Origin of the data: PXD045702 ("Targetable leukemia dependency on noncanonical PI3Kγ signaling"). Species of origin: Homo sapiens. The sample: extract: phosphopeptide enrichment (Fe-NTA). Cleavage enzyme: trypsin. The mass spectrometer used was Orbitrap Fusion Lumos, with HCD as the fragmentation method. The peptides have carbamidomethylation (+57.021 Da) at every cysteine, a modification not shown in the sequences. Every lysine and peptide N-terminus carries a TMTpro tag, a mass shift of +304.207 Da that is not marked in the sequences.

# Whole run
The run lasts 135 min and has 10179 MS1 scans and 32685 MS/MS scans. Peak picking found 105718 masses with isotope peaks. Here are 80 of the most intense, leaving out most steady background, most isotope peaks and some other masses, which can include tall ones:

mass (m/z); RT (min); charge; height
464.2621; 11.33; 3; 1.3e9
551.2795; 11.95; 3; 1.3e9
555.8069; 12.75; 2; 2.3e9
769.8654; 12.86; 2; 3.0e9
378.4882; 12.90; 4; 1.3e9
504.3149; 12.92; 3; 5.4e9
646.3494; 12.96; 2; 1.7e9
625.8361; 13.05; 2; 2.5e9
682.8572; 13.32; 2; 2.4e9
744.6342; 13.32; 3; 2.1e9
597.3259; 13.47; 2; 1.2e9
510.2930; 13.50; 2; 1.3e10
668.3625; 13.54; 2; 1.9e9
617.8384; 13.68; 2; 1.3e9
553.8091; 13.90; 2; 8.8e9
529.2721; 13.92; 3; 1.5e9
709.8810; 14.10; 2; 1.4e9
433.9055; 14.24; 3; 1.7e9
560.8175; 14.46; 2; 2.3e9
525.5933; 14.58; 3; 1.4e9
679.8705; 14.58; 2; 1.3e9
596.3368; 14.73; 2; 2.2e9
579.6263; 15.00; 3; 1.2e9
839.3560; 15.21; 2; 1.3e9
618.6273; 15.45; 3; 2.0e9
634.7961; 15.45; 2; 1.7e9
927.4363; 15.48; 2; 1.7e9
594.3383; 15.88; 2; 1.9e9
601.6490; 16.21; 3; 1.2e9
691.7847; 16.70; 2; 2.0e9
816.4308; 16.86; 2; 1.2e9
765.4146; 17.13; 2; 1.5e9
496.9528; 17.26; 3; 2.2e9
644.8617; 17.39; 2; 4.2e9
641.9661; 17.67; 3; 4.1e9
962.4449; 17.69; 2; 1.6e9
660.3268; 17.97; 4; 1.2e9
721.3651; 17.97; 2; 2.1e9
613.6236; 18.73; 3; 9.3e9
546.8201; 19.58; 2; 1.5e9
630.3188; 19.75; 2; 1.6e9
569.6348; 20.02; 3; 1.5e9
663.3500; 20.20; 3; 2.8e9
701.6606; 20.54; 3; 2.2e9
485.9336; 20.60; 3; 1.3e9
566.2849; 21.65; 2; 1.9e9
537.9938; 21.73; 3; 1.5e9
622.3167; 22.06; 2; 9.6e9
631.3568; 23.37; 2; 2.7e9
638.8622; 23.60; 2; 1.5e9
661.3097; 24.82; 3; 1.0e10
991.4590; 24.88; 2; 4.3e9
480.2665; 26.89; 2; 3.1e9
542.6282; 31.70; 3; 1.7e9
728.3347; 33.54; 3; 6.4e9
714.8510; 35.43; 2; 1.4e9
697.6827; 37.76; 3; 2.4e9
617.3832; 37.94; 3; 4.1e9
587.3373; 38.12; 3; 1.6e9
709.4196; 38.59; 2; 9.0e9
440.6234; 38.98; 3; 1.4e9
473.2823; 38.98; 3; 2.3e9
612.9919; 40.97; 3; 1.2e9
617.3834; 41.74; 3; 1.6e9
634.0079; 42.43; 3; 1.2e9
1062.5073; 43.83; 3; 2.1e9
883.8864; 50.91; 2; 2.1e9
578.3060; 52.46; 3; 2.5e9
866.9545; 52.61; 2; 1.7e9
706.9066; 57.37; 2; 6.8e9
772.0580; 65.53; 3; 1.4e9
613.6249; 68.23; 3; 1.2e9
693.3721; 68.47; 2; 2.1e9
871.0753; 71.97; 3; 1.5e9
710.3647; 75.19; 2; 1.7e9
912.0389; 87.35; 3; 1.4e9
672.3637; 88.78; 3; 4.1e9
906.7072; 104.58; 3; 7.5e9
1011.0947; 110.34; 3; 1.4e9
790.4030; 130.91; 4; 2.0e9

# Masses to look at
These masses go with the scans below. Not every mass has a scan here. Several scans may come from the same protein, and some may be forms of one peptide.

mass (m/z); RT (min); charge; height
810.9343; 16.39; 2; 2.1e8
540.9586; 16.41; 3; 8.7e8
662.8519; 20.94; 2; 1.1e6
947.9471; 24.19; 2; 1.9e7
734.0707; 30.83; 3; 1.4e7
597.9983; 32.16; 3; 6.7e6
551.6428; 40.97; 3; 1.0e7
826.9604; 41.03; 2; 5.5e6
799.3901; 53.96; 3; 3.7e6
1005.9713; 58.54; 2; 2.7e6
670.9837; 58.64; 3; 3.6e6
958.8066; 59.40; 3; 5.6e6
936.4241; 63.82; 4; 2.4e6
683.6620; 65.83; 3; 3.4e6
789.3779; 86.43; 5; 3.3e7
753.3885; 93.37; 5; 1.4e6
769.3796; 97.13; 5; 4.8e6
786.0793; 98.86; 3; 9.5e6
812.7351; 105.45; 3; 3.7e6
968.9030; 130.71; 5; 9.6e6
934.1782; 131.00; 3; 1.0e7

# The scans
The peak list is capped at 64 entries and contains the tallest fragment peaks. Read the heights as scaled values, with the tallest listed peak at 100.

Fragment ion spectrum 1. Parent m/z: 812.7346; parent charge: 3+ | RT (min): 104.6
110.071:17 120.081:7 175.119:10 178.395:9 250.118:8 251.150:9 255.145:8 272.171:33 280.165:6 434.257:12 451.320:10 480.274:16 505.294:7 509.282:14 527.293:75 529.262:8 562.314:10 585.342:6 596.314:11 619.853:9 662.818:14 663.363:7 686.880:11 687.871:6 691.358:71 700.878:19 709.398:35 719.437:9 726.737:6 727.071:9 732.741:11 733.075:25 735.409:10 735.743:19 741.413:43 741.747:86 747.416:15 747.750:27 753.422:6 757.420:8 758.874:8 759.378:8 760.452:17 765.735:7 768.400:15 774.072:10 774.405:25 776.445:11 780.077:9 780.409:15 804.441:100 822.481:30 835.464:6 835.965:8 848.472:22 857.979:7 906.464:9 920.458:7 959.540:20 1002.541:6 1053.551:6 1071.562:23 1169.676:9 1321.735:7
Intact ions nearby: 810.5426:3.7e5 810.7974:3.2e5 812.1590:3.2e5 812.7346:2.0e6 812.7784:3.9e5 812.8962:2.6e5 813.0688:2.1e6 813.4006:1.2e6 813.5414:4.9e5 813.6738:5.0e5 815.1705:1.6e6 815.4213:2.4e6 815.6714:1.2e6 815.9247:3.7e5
Match: EAGELPTS(+79.97)PLHLLS(+79.97)PGTPR
Confidence: secure
From: Lethal(3)malignant brain tumor-like protein 2 (L3MBTL2, Q969R5)
Assignments: 110.07 (imm. H) | 175.12 (y_1) | 251.15 (int. LH) | 255.15 (y_2-NH3) | 272.17 (y_2) | 434.26 (b_1) | 480.27 (y_9-H3PO4^2) | 505.29 (b_2) | 509.28 (y_5-H2O) | 527.29 (y_5) | 529.26 (y_9^2) | 562.31 (b_3) | 585.34 (y_11-H3PO4^2) | 596.31 (y_6-H3PO4) | 663.36 (a_4) | 691.36 (b_4) | 709.40 (y_7-H3PO4) | 758.87 (b_11^2) | 759.38 (b_11^2 M+1) | 776.45 (a_5) | 780.08 (precursor-H3PO4^3) | 780.41 (precursor-H3PO4^3 M+1) | 804.44 (b_5) | 822.48 (y_8-H3PO4) | 906.46 (b_14-H3PO4^2) | 920.46 (y_8) | 959.54 (y_9-H3PO4) | 1002.54 (b_7) | 1071.56 (b_8-H3PO4) | 1169.68 (y_11-H3PO4)

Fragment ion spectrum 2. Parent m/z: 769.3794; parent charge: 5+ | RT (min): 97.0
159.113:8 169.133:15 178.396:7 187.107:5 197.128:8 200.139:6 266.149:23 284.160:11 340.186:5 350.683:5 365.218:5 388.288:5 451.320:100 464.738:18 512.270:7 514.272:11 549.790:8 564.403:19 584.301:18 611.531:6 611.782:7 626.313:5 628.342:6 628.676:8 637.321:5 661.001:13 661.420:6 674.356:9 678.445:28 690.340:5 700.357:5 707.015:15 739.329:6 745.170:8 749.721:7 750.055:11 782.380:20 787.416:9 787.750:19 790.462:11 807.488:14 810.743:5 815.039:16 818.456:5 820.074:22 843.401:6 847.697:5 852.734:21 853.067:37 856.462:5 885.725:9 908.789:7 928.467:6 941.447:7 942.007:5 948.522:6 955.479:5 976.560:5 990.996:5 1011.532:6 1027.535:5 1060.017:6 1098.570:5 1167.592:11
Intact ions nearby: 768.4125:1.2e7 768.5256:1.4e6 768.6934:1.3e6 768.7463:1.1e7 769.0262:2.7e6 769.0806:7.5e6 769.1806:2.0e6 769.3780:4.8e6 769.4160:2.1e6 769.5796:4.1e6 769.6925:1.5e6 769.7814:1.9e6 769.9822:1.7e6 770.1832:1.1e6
Match: EEHLDVAS(+79.97)PDKAS(+79.97)S(+79.97)PELPVSVENIK
Confidence: uncertain
Also possible: EEHLDVAS(+79.97)PDKASS(+79.97)PELPVS(+79.97)VENIK, outside chance; EEHLDVAS(+79.97)PDKAS(+79.97)SPELPVS(+79.97)VENIK, outside chance
From: Lethal(3)malignant brain tumor-like protein 2 (L3MBTL2, Q969R5)
Assignments for the first candidate: 159.11 (int. VS-CO) | 169.13 (int. PV-CO) | 187.11 (int. VS) | 197.13 (int. PV) | 266.15 (int. PVS-H2O) | 284.16 (int. PVS) | 340.19 (int. PEL) | 350.68 (b_3^2) | 451.32 (y_1) | 464.74 (b_5^2) | 512.27 (int. PVSVE) | 514.27 (b_6^2) | 549.79 (b_7^2) | 564.40 (y_2) | 584.30 (b_8-H3PO4^2) | 626.31 (int. PVSVEN) | 637.32 (b_11^3) | 661.00 (b_12^3) | 661.42 (y_3-NH3) | 678.45 (y_3) | 690.34 (b_10-H3PO4^2) | 700.36 (b_3) | 739.33 (b_10^2) | 790.46 (y_4-NH3) | 807.49 (y_4) | 847.70 (b_16^3) | 928.47 (b_5) | 942.01 (b_12-H3PO4^2) | 955.48 (b_11^2) | 976.56 (y_6-NH3) | 991.00 (b_12^2) | 1027.54 (b_6) | 1098.57 (b_7) | 1167.59 (b_8-H3PO4)

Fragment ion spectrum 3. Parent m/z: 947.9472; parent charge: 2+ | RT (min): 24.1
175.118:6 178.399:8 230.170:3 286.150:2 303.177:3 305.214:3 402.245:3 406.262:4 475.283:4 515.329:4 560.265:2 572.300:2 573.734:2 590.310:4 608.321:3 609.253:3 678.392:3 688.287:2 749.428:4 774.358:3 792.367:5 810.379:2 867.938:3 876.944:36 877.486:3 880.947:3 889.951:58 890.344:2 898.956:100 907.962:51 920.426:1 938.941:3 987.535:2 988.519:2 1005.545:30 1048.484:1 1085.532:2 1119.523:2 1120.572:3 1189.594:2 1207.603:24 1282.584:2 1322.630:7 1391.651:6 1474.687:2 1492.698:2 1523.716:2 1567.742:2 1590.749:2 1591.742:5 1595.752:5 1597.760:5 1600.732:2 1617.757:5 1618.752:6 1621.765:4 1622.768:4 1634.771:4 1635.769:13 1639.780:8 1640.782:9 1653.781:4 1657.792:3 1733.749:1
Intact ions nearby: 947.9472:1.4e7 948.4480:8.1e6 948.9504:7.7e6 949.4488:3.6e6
Match: TS(+79.97)DSDQQAYLVQR
Confidence: secure
From: Optineurin (OPTN, Q96CV9)
Assignments: 175.12 (y_1) | 286.15 (y_2-NH3) | 303.18 (y_2) | 305.21 (whole tag) | 402.25 (y_3) | 406.26 (b_1) | 475.28 (b_2-H3PO4) | 515.33 (y_4) | 590.31 (b_3-H3PO4) | 678.39 (y_5) | 688.29 (b_3) | 749.43 (y_6) | 792.37 (b_5-H3PO4) | 877.49 (y_7) | 890.34 (b_5) | 898.96 (precursor-H3PO4^2) | 920.43 (b_6-H3PO4) | 938.94 (precursor-H2O^2) | 988.52 (y_8-NH3) | 1005.55 (y_8) | 1048.48 (b_7-H3PO4) | 1119.52 (b_8-H3PO4) | 1120.57 (y_9) | 1189.59 (y_10-H2O) | 1207.60 (y_10) | 1282.58 (b_9-H3PO4) | 1322.63 (y_11) | 1391.65 (y_12-H3PO4)

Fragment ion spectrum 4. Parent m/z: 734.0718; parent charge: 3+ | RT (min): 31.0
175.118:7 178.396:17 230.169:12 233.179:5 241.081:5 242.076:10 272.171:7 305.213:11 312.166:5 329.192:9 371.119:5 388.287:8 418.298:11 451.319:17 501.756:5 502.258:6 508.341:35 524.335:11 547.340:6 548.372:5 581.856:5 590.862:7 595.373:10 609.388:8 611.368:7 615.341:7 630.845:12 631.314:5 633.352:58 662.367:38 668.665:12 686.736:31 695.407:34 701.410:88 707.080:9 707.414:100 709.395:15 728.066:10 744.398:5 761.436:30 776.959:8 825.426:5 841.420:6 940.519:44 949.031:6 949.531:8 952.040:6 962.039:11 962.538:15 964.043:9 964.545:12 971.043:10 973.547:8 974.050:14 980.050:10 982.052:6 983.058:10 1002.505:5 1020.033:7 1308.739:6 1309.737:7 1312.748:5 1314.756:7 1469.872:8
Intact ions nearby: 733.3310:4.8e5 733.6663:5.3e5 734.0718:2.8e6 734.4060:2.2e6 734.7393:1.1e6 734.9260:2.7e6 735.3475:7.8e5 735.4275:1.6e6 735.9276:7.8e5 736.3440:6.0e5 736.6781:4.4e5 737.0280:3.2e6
Match: SGTT(+79.97)PKPVINSTPGR
Confidence: favoured
Also possible: S(+79.97)GTTPKPVINSTPGR, outside chance
From: Cell division cycle 5-like protein (CDC5L, Q99459)
Assignments for the first candidate: 175.12 (y_1) | 305.21 (whole tag) | 312.17 (y_3-NH3) | 329.19 (y_3) | 581.86 (b_6-H3PO4^2) | 630.85 (b_6^2) | 631.31 (y_6) | 633.35 (b_4-H3PO4) | 701.41 (precursor-H3PO4^3) | 728.07 (precursor-H2O^3) | 744.40 (y_7) | 776.96 (y_12-H3PO4^2) | 940.52 (y_9) | 1469.87 (y_11)

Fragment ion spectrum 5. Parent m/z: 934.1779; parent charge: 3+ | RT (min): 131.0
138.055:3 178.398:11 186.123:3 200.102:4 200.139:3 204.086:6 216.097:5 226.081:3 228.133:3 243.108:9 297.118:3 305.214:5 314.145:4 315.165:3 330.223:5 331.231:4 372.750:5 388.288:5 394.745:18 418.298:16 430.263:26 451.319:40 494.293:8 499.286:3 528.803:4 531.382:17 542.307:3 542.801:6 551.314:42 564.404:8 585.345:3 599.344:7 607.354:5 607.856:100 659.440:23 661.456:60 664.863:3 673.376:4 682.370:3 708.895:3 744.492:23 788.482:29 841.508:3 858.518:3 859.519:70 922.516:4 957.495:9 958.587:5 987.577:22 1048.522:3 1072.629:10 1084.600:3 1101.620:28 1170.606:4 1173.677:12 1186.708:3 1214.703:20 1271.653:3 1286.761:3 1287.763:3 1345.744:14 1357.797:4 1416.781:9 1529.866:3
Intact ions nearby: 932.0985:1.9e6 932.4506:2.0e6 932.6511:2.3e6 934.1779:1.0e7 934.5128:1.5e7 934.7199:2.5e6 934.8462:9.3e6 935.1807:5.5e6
Match: ILQEAQNLMALTNVDT(+79.97)PLK
Confidence: secure
From: Cell division cycle 5-like protein (CDC5L, Q99459)
Assignments: 200.10 (int. AQ) | 200.14 (int. NL-CO) | 216.10 (int. TN) | 228.13 (int. NL) | 243.11 (int. QN) | 305.21 (whole tag) | 314.15 (int. AQN) | 315.17 (int. TNV) | 331.23 (y_3^2) | 372.75 (y_4-H3PO4^2) | 418.30 (b_1) | 430.26 (y_5-H3PO4^2) | 451.32 (y_1) | 531.38 (b_2) | 564.40 (y_2) | 659.44 (b_3) | 661.46 (y_3) | 744.49 (y_4-H3PO4) | 788.48 (b_4) | 841.51 (b_5-H2O) | 859.52 (b_5) | 922.52 (y_14-H3PO4^2) | 957.50 (y_5) | 958.59 (y_6-H3PO4) | 987.58 (b_6) | 1072.63 (y_7-H3PO4) | 1084.60 (b_7-NH3) | 1101.62 (b_7) | 1170.61 (y_7) | 1173.68 (y_8-H3PO4) | 1186.71 (a_8) | 1214.70 (b_8) | 1271.65 (y_8) | 1286.76 (y_9-H3PO4) | 1287.76 (y_9-H3PO4 M+1) | 1345.74 (b_9) | 1357.80 (y_10-H3PO4) | 1416.78 (b_10) | 1529.87 (b_11)

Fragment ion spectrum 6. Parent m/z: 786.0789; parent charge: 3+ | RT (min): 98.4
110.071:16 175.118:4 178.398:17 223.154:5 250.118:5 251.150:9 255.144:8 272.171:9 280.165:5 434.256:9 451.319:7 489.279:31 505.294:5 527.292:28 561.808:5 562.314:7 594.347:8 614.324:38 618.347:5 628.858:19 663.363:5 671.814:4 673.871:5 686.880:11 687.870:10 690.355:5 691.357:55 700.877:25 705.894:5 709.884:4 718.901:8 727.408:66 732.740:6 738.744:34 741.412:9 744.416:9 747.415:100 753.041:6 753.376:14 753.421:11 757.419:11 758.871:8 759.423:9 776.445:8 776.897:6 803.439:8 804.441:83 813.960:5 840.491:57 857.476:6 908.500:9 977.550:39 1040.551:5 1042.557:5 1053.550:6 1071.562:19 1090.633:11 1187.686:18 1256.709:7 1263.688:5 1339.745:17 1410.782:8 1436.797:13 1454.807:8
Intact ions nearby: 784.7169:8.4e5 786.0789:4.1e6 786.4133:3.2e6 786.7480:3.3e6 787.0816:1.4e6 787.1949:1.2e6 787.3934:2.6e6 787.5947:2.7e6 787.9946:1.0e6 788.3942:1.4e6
Compared with scan 1, the neutral mass is about 79.97 Da lighter. Recurring here: scan 1's b_2, b_3, b_4, b_5, b_11^2, y_1, y_2 and y_5. Shifted by that mass, divided by the ion's charge: that scan's y_8 to 840.49, y_9^2 to 489.28.
Match: EAGELPTS(+79.97)PLHLLSPGTPR
Confidence: secure
From: Lethal(3)malignant brain tumor-like protein 2 (L3MBTL2, Q969R5)
Assignments: 110.07 (imm. H) | 175.12 (y_1) | 223.15 (int. LH-CO) | 251.15 (int. LH) | 255.14 (y_2-NH3) | 272.17 (y_2) | 434.26 (b_1) | 489.28 (y_9^2) | 505.29 (b_2) | 527.29 (y_5) | 562.31 (b_3) | 594.35 (y_11^2) | 614.32 (y_6) | 628.86 (y_12-H3PO4^2) | 663.36 (a_4) | 691.36 (b_4) | 709.88 (b_11-H3PO4^2) | 727.41 (y_7) | 753.42 (precursor-H3PO4^3) | 758.87 (b_11^2) | 776.45 (a_5) | 776.90 (y_14^2) | 804.44 (b_5) | 840.49 (y_8) | 977.55 (y_9) | 1071.56 (b_8-H3PO4) | 1090.63 (y_10) | 1187.69 (y_11) | 1256.71 (y_12-H3PO4) | 1454.81 (y_14-H3PO4)

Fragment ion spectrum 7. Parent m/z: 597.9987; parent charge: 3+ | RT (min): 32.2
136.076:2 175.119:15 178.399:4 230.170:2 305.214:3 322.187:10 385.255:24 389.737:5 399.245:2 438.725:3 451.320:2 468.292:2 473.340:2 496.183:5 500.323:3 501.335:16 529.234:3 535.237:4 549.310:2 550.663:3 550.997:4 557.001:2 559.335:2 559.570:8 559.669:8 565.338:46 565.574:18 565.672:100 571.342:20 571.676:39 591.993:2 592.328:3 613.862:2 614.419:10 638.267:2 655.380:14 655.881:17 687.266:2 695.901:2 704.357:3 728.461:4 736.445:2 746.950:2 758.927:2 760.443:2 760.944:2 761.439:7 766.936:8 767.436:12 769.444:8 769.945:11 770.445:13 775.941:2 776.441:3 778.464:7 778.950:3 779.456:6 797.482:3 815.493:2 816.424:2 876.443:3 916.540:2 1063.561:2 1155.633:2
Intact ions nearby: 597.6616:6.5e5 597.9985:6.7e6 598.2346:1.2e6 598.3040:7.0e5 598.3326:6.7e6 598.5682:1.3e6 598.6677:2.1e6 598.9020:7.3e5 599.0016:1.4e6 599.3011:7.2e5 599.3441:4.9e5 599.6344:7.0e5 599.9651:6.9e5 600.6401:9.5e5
Match: PVINSTPGRT(+79.97)PLR
Confidence: secure
From: Cell division cycle 5-like protein (CDC5L, Q99459)
Assignments: 175.12 (y_1) | 305.21 (whole tag) | 385.26 (y_3) | 389.74 (y_7-H3PO4^2) | 438.73 (y_7^2) | 468.29 (y_4-H3PO4) | 473.34 (a_2) | 501.34 (b_2) | 565.34 (precursor-H3PO4^3) | 591.99 (precursor-H2O^3) | 592.33 (precursor-H2O^3 M+1) | 613.86 (b_9^2) | 614.42 (b_3) | 655.38 (b_10-H3PO4^2) | 655.88 (b_10-H3PO4^2 M+1) | 728.46 (b_4) | 760.44 (b_12-H3PO4^2) | 760.94 (b_12-H3PO4^2 M+1) | 778.46 (y_7-H3PO4) | 797.48 (b_5-H2O) | 815.49 (b_5) | 876.44 (y_7) | 916.54 (b_6)

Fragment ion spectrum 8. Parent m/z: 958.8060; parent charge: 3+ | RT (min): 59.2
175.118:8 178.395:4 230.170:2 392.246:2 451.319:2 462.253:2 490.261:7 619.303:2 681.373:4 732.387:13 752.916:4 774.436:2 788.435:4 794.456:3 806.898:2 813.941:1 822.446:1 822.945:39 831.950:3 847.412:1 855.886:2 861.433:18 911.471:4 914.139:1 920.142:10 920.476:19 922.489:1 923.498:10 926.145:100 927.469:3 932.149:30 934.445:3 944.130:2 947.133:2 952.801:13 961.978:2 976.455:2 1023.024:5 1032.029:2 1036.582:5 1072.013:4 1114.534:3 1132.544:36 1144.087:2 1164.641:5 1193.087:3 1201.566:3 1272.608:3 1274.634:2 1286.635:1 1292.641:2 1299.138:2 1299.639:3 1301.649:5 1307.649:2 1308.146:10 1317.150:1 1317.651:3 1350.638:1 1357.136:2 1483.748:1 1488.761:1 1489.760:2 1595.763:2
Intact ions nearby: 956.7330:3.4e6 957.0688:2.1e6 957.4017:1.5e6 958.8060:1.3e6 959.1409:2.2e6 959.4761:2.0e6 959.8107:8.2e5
Match: STSTLEIQPSRAS(+79.97)PTSDIESVER
Confidence: secure
From: DDB1- and CUL4-associated factor 5 (DCAF5, Q96JK2)
Assignments: 175.12 (y_1) | 392.25 (b_1) | 490.26 (y_4) | 619.30 (y_5) | 681.37 (b_4) | 732.39 (y_6) | 752.92 (b_11^2) | 788.44 (b_12^2) | 794.46 (b_5) | 806.90 (y_15-H3PO4^2) | 822.95 (b_13-H3PO4^2) | 847.41 (y_7) | 855.89 (y_15^2) | 923.50 (b_6) | 926.15 (precursor-H3PO4^3) | 927.47 (y_17-H3PO4^2) | 934.45 (y_8) | 952.80 (precursor-H2O^3) | 961.98 (b_15-H2O^2) | 976.46 (y_17^2) | 1023.02 (b_17-H3PO4^2) | 1036.58 (b_7) | 1072.01 (b_17^2) | 1114.53 (y_10-H2O) | 1132.54 (y_10) | 1144.09 (b_19-H3PO4^2) | 1164.64 (b_8) | 1201.57 (y_11-H3PO4) | 1272.61 (y_12-H3PO4) | 1301.65 (b_22-H3PO4^2) | 1350.64 (b_22^2)

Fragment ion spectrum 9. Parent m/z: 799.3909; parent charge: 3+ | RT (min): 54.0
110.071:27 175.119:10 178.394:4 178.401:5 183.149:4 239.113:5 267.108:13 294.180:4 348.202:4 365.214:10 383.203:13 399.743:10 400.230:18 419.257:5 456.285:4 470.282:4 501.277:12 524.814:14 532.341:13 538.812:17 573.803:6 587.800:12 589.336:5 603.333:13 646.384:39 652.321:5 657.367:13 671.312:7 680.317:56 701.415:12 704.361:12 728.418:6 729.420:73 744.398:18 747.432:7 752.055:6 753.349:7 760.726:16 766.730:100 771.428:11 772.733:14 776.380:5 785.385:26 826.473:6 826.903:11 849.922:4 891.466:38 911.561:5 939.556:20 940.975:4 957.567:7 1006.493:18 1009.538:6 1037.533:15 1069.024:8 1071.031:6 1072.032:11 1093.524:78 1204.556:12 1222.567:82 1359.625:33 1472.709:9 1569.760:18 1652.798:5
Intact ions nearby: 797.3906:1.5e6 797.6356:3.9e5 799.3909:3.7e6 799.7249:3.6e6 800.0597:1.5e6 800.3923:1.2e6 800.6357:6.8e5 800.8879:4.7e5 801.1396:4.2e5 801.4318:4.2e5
Match: GGLNT(+79.97)PLHESDFSGVTPQR
Confidence: secure
From: Cell division cycle 5-like protein (CDC5L, Q99459)
Assignments: 110.07 (imm. H) | 175.12 (y_1) | 239.11 (int. HE-CO) | 267.11 (int. HE) | 348.20 (int. PLH) | 383.20 (y_3-NH3) | 400.23 (y_3) | 419.26 (b_2) | 501.28 (y_4) | 532.34 (b_3) | 538.81 (b_8-H3PO4^2) | 587.80 (b_8^2) | 603.33 (b_9-H3PO4^2) | 646.38 (b_4) | 652.32 (b_9^2) | 657.37 (y_6) | 671.31 (y_12-H2O^2) | 680.32 (y_12^2) | 704.36 (b_11-H3PO4^2) | 729.42 (b_5-H3PO4) | 744.40 (y_7) | 753.35 (b_11^2) | 766.73 (precursor-H3PO4^3) | 776.38 (y_14-H2O^2) | 785.39 (y_14^2) | 826.47 (b_6-H3PO4) | 826.90 (y_15-H3PO4^2) | 849.92 (b_14-H3PO4^2) | 891.47 (y_8) | 939.56 (b_7-H3PO4) | 1006.49 (y_9) | 1009.54 (a_7) | 1037.53 (b_7) | 1093.52 (y_10) | 1204.56 (y_11-H2O) | 1222.57 (y_11) | 1359.63 (y_12) | 1472.71 (y_13) | 1569.76 (y_14) | 1652.80 (y_15-H3PO4)

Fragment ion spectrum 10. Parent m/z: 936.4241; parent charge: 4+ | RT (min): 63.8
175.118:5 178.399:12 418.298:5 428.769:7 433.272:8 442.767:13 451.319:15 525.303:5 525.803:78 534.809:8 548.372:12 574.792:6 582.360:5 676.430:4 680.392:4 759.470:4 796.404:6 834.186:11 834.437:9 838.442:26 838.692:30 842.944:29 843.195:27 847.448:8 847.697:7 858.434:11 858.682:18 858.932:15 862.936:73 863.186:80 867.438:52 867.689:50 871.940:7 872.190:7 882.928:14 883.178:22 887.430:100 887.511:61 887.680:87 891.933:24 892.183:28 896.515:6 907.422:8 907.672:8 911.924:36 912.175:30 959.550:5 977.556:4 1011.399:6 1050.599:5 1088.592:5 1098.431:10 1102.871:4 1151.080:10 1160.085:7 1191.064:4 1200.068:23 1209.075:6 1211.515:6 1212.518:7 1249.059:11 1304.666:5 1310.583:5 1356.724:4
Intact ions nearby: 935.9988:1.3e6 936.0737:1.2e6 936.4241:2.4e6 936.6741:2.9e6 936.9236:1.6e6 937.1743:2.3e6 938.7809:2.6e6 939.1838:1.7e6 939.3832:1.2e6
Match: APRPSAPS(+79.97)PPPRS(+79.97)RS(+79.97)GS(+79.97)ESEEAELSLSLAR
Confidence: uncertain
From: LysM and putative peptidoglycan-binding domain-containing protein 2 (LYSMD2, Q8IV50), if the peptide is right
Assignments: 175.12 (y_1) | 442.77 (b_6^2) | 525.80 (b_8-H3PO4^2) | 574.79 (b_8^2) | 759.47 (y_7) | 911.92 (precursor-H3PO4^4) | 912.18 (precursor-H3PO4^4 M+1) | 959.55 (y_9) | 1050.60 (b_8-H3PO4) | 1088.59 (y_10) | 1249.06 (y_22-H3PO4^2) | 1304.67 (y_12)

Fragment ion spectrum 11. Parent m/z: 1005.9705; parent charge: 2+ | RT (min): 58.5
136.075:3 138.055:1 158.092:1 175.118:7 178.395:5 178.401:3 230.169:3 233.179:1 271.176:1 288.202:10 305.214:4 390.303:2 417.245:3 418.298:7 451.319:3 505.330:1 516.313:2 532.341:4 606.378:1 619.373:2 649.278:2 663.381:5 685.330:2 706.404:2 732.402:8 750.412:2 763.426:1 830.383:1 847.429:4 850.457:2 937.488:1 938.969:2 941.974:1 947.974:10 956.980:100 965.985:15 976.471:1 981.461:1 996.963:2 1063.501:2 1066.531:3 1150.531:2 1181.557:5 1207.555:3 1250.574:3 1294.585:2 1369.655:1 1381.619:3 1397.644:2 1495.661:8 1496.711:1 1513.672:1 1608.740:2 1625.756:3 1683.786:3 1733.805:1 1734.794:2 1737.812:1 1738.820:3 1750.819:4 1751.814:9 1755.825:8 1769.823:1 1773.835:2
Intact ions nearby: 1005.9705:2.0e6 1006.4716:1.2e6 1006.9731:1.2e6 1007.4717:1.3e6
Match: LNSSGSSEDS(+79.97)FVEIR
Confidence: secure
From: Optineurin (OPTN, Q96CV9)
Assignments: 158.09 (y_1-NH3) | 175.12 (y_1) | 271.18 (y_2-NH3) | 288.20 (y_2) | 305.21 (whole tag) | 390.30 (a_1) | 417.25 (y_3) | 418.30 (b_1) | 516.31 (y_4) | 532.34 (b_2) | 619.37 (b_3) | 663.38 (y_5) | 706.40 (b_4) | 732.40 (y_6-H3PO4) | 763.43 (b_5) | 830.38 (y_6) | 847.43 (y_7-H3PO4) | 850.46 (b_6) | 937.49 (b_7) | 956.98 (precursor-H3PO4^2) | 976.47 (y_8-H3PO4) | 996.96 (precursor-H2O^2) | 1063.50 (y_9-H3PO4) | 1066.53 (b_8) | 1150.53 (y_10-H3PO4) | 1181.56 (b_9) | 1207.56 (y_11-H3PO4) | 1250.57 (b_10-H3PO4) | 1294.59 (y_12-H3PO4) | 1381.62 (y_13-H3PO4) | 1397.64 (b_11-H3PO4) | 1495.66 (y_14-H3PO4) | 1496.71 (b_12-H3PO4) | 1625.76 (b_13-H3PO4)

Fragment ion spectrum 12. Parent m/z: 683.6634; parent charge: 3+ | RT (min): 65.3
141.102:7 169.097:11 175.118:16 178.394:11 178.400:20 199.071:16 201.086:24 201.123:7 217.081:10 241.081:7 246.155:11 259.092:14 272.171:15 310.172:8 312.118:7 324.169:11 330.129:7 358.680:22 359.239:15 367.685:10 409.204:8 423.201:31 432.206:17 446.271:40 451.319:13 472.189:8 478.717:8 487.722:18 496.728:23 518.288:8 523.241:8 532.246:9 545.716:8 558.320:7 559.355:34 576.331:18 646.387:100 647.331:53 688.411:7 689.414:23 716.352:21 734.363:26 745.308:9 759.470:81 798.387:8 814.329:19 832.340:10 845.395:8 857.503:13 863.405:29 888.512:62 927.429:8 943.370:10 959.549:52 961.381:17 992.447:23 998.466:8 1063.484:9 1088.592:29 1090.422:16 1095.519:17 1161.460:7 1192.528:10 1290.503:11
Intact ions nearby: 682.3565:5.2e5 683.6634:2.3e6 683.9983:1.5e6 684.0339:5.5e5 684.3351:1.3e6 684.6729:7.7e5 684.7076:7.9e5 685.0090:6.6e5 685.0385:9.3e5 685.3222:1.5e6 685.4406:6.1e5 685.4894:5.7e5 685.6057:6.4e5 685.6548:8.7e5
Match: S(+79.97)GSESEEAELSLSLAR
Confidence: favoured
Also possible: SGS(+79.97)ESEEAELSLSLAR, outside chance
From: LysM and putative peptidoglycan-binding domain-containing protein 2 (LYSMD2, Q8IV50)
Assignments for the first candidate: 175.12 (y_1) | 199.07 (int. SE-H2O) | 201.09 (int. EA) | 201.12 (int. LS) | 217.08 (int. SE) | 241.08 (int. EE-H2O) | 246.16 (y_2) | 259.09 (int. EE) | 312.12 (int. EEA-H2O) | 330.13 (int. EEA) | 359.24 (y_3) | 446.27 (y_4) | 518.29 (b_3-H3PO4) | 559.36 (y_5) | 646.39 (y_6) | 647.33 (b_4-H3PO4) | 734.36 (b_5-H3PO4) | 745.31 (b_4) | 759.47 (y_7) | 814.33 (b_5-H2O) | 832.34 (b_5) | 863.41 (b_6-H3PO4) | 888.51 (y_8) | 943.37 (b_6-H2O) | 959.55 (y_9) | 961.38 (b_6) | 992.45 (b_7-H3PO4) | 1063.48 (b_8-H3PO4) | 1088.59 (y_10) | 1090.42 (b_7) | 1161.46 (b_8) | 1192.53 (b_9-H3PO4) | 1290.50 (b_9)

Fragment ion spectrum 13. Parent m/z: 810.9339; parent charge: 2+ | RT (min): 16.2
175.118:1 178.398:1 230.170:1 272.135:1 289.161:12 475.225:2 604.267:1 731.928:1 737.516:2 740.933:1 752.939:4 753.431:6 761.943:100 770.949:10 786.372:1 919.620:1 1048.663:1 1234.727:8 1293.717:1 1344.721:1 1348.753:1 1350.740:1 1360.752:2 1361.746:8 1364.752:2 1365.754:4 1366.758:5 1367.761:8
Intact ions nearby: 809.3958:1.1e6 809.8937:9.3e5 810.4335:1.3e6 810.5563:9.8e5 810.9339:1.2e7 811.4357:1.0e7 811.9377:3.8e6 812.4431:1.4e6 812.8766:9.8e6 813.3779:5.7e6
Match: KLS(+79.97)EADNR
Confidence: secure
From: Translocon-associated protein subunit gamma (SSR3, Q9UNL2)
Assignments: 175.12 (y_1) | 272.14 (y_2-NH3) | 289.16 (y_2) | 475.23 (y_4) | 604.27 (y_5) | 737.52 (b_1) | 761.94 (precursor-H3PO4^2) | 786.37 (y_7-H3PO4) | 919.62 (b_3-H3PO4) | 1048.66 (b_4-H3PO4) | 1234.73 (b_6-H3PO4)

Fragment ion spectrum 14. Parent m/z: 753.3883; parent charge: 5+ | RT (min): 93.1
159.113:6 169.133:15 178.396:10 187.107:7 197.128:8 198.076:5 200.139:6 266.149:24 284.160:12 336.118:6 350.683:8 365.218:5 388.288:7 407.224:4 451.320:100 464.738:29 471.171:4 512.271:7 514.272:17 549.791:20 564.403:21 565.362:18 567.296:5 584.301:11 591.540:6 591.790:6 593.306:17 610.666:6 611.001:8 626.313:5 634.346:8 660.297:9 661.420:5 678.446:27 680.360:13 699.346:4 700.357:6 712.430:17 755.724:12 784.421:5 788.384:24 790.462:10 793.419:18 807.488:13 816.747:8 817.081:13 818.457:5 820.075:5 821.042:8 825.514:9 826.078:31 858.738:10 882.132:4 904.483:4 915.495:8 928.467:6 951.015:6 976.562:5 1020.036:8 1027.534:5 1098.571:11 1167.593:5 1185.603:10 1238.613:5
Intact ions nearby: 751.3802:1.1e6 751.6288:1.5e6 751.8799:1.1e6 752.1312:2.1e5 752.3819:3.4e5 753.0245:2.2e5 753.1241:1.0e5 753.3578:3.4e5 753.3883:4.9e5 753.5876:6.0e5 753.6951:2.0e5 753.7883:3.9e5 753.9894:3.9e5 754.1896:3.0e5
Match: EEHLDVASPDKAS(+79.97)S(+79.97)PELPVSVENIK
Confidence: favoured
Also possible: EEHLDVASPDKASS(+79.97)PELPVS(+79.97)VENIK, outside chance
From: Lethal(3)malignant brain tumor-like protein 2 (L3MBTL2, Q969R5)
Assignments for the first candidate: 159.11 (int. VS-CO) | 169.13 (int. PV-CO) | 187.11 (int. VS) | 197.13 (int. PV) | 266.15 (int. PVS-H2O) | 284.16 (int. PVS) | 350.68 (b_3^2) | 407.22 (b_4^2) | 451.32 (y_1) | 464.74 (b_5^2) | 512.27 (int. PVSVE) | 514.27 (b_6^2) | 549.79 (b_7^2) | 564.40 (y_2) | 584.30 (b_8-H2O^2) | 593.31 (b_8^2) | 610.67 (b_11^3) | 611.00 (b_11^3 M+1) | 626.31 (int. PVSVEN) | 634.35 (b_12^3) | 661.42 (y_3-NH3) | 678.45 (y_3) | 699.35 (b_10^2) | 700.36 (b_3) | 790.46 (y_4-NH3) | 807.49 (y_4) | 821.04 (b_16^3) | 858.74 (b_17^3) | 915.50 (b_11^2) | 928.47 (b_5) | 951.02 (b_12^2) | 976.56 (y_6-NH3) | 1027.53 (b_6) | 1098.57 (b_7) | 1167.59 (b_8-H2O) | 1185.60 (b_8) | 1238.61 (b_17-H3PO4^2)

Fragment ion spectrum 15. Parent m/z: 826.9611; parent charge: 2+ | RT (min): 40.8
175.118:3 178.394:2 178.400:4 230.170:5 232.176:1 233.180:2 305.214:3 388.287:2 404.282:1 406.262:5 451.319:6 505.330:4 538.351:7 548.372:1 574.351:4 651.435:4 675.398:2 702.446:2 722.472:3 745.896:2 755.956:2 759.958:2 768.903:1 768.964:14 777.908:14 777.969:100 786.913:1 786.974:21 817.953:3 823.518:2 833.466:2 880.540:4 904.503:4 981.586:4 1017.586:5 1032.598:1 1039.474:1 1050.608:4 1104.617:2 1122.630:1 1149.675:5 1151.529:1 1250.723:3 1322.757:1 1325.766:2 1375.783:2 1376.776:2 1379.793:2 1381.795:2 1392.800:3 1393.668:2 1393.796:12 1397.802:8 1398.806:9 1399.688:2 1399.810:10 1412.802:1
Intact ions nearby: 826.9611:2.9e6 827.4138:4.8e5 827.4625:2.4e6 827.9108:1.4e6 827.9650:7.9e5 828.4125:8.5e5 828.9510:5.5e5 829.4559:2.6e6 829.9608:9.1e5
Match: TVS(+79.97)TGTALSK
Confidence: secure
From: Optineurin (OPTN, Q96CV9)
Assignments: 305.21 (whole tag) | 406.26 (b_1) | 451.32 (y_1) | 505.33 (b_2) | 538.35 (y_2) | 574.35 (b_3-H3PO4) | 651.44 (y_3) | 675.40 (b_4-H3PO4) | 722.47 (y_4) | 777.97 (precursor-H3PO4^2) | 817.95 (precursor-H2O^2) | 823.52 (y_5) | 833.47 (b_6-H3PO4) | 880.54 (y_6) | 904.50 (b_7-H3PO4) | 981.59 (y_7) | 1017.59 (b_8-H3PO4) | 1050.61 (y_8-H3PO4) | 1104.62 (b_9-H3PO4) | 1149.68 (y_9-H3PO4)

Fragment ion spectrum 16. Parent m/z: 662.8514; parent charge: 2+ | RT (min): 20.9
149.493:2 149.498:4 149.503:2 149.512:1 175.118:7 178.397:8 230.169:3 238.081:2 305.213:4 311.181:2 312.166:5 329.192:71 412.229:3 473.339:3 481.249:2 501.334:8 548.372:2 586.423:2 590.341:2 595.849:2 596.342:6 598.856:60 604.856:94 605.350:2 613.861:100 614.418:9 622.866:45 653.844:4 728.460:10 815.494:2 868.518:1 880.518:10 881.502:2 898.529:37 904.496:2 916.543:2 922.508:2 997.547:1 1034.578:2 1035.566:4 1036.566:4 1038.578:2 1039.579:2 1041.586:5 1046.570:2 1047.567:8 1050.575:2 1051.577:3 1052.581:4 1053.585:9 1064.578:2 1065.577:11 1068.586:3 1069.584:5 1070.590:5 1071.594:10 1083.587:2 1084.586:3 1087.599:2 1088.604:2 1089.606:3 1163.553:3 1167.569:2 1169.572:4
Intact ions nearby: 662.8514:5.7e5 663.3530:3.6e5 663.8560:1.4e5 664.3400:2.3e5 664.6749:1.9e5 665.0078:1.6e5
Compared with scan 7, the neutral mass is about 467.29 Da lighter. Recurring here: scan 7's b_2, b_3, b_4, b_5 and y_1.
Match: PVINST(+79.97)PGR
Confidence: secure
From: Cell division cycle 5-like protein (CDC5L, Q99459)
Assignments: 175.12 (y_1) | 305.21 (whole tag) | 311.18 (y_3-H2O) | 312.17 (y_3-NH3) | 329.19 (y_3) | 412.23 (y_4-H3PO4) | 473.34 (a_2) | 501.33 (b_2) | 586.42 (a_3) | 613.86 (precursor-H3PO4^2) | 614.42 (b_3) | 653.84 (precursor-H2O^2) | 728.46 (b_4) | 815.49 (b_5) | 898.53 (b_6-H3PO4)

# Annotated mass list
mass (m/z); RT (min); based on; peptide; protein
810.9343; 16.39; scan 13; KLS(+79.97)EADNR; SSR3
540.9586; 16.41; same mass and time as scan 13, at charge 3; KLS(+79.97)EADNR; SSR3
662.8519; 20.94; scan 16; PVINST(+79.97)PGR; CDC5L
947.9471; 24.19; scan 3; TS(+79.97)DSDQQAYLVQR; OPTN
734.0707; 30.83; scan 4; SGTT(+79.97)PKPVINSTPGR (site uncertain); CDC5L
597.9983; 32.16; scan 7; PVINSTPGRT(+79.97)PLR; CDC5L
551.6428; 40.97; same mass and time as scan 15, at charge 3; TVS(+79.97)TGTALSK; OPTN
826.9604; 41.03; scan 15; TVS(+79.97)TGTALSK; OPTN
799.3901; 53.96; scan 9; GGLNT(+79.97)PLHESDFSGVTPQR; CDC5L
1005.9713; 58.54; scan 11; LNSSGSSEDS(+79.97)FVEIR; OPTN
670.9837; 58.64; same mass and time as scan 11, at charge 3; LNSSGSSEDS(+79.97)FVEIR; OPTN
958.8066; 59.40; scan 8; STSTLEIQPSRAS(+79.97)PTSDIESVER; DCAF5
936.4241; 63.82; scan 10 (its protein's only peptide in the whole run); APRPSAPS(+79.97)PPPRS(+79.97)RS(+79.97)GS(+79.97)ESEEAELSLSLAR (only a guess); LYSMD2, if the peptide is right (rests on one peptide)
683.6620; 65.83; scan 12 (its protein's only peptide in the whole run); S(+79.97)GSESEEAELSLSLAR (site uncertain); LYSMD2 (rests on one peptide)
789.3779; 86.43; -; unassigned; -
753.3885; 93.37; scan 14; EEHLDVASPDKAS(+79.97)S(+79.97)PELPVSVENIK (site uncertain); L3MBTL2
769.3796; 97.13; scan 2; EEHLDVAS(+79.97)PDKAS(+79.97)S(+79.97)PELPVSVENIK (site uncertain); L3MBTL2
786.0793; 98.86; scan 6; EAGELPTS(+79.97)PLHLLSPGTPR; L3MBTL2
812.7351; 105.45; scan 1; EAGELPTS(+79.97)PLHLLS(+79.97)PGTPR; L3MBTL2
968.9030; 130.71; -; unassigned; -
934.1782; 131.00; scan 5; ILQEAQNLMALTNVDT(+79.97)PLK; CDC5L

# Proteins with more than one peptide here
- Scans 1, 2, 6 and 14: 2 peptides of Lethal(3)malignant brain tumor-like protein 2 (L3MBTL2, Q969R5). These scans cover residues 60-78 and 676-700 of its 705 residues.
- Scans 3, 11 and 15: 3 peptides of Optineurin (OPTN, Q96CV9). These scans cover residues 168-182, 204-213 and 525-537 of its 577 residues.
- Scans 4, 5, 7, 9 and 16: 5 peptides of Cell division cycle 5-like protein (CDC5L, Q99459). These scans cover residues 362-399 and 427-445 of its 802 residues.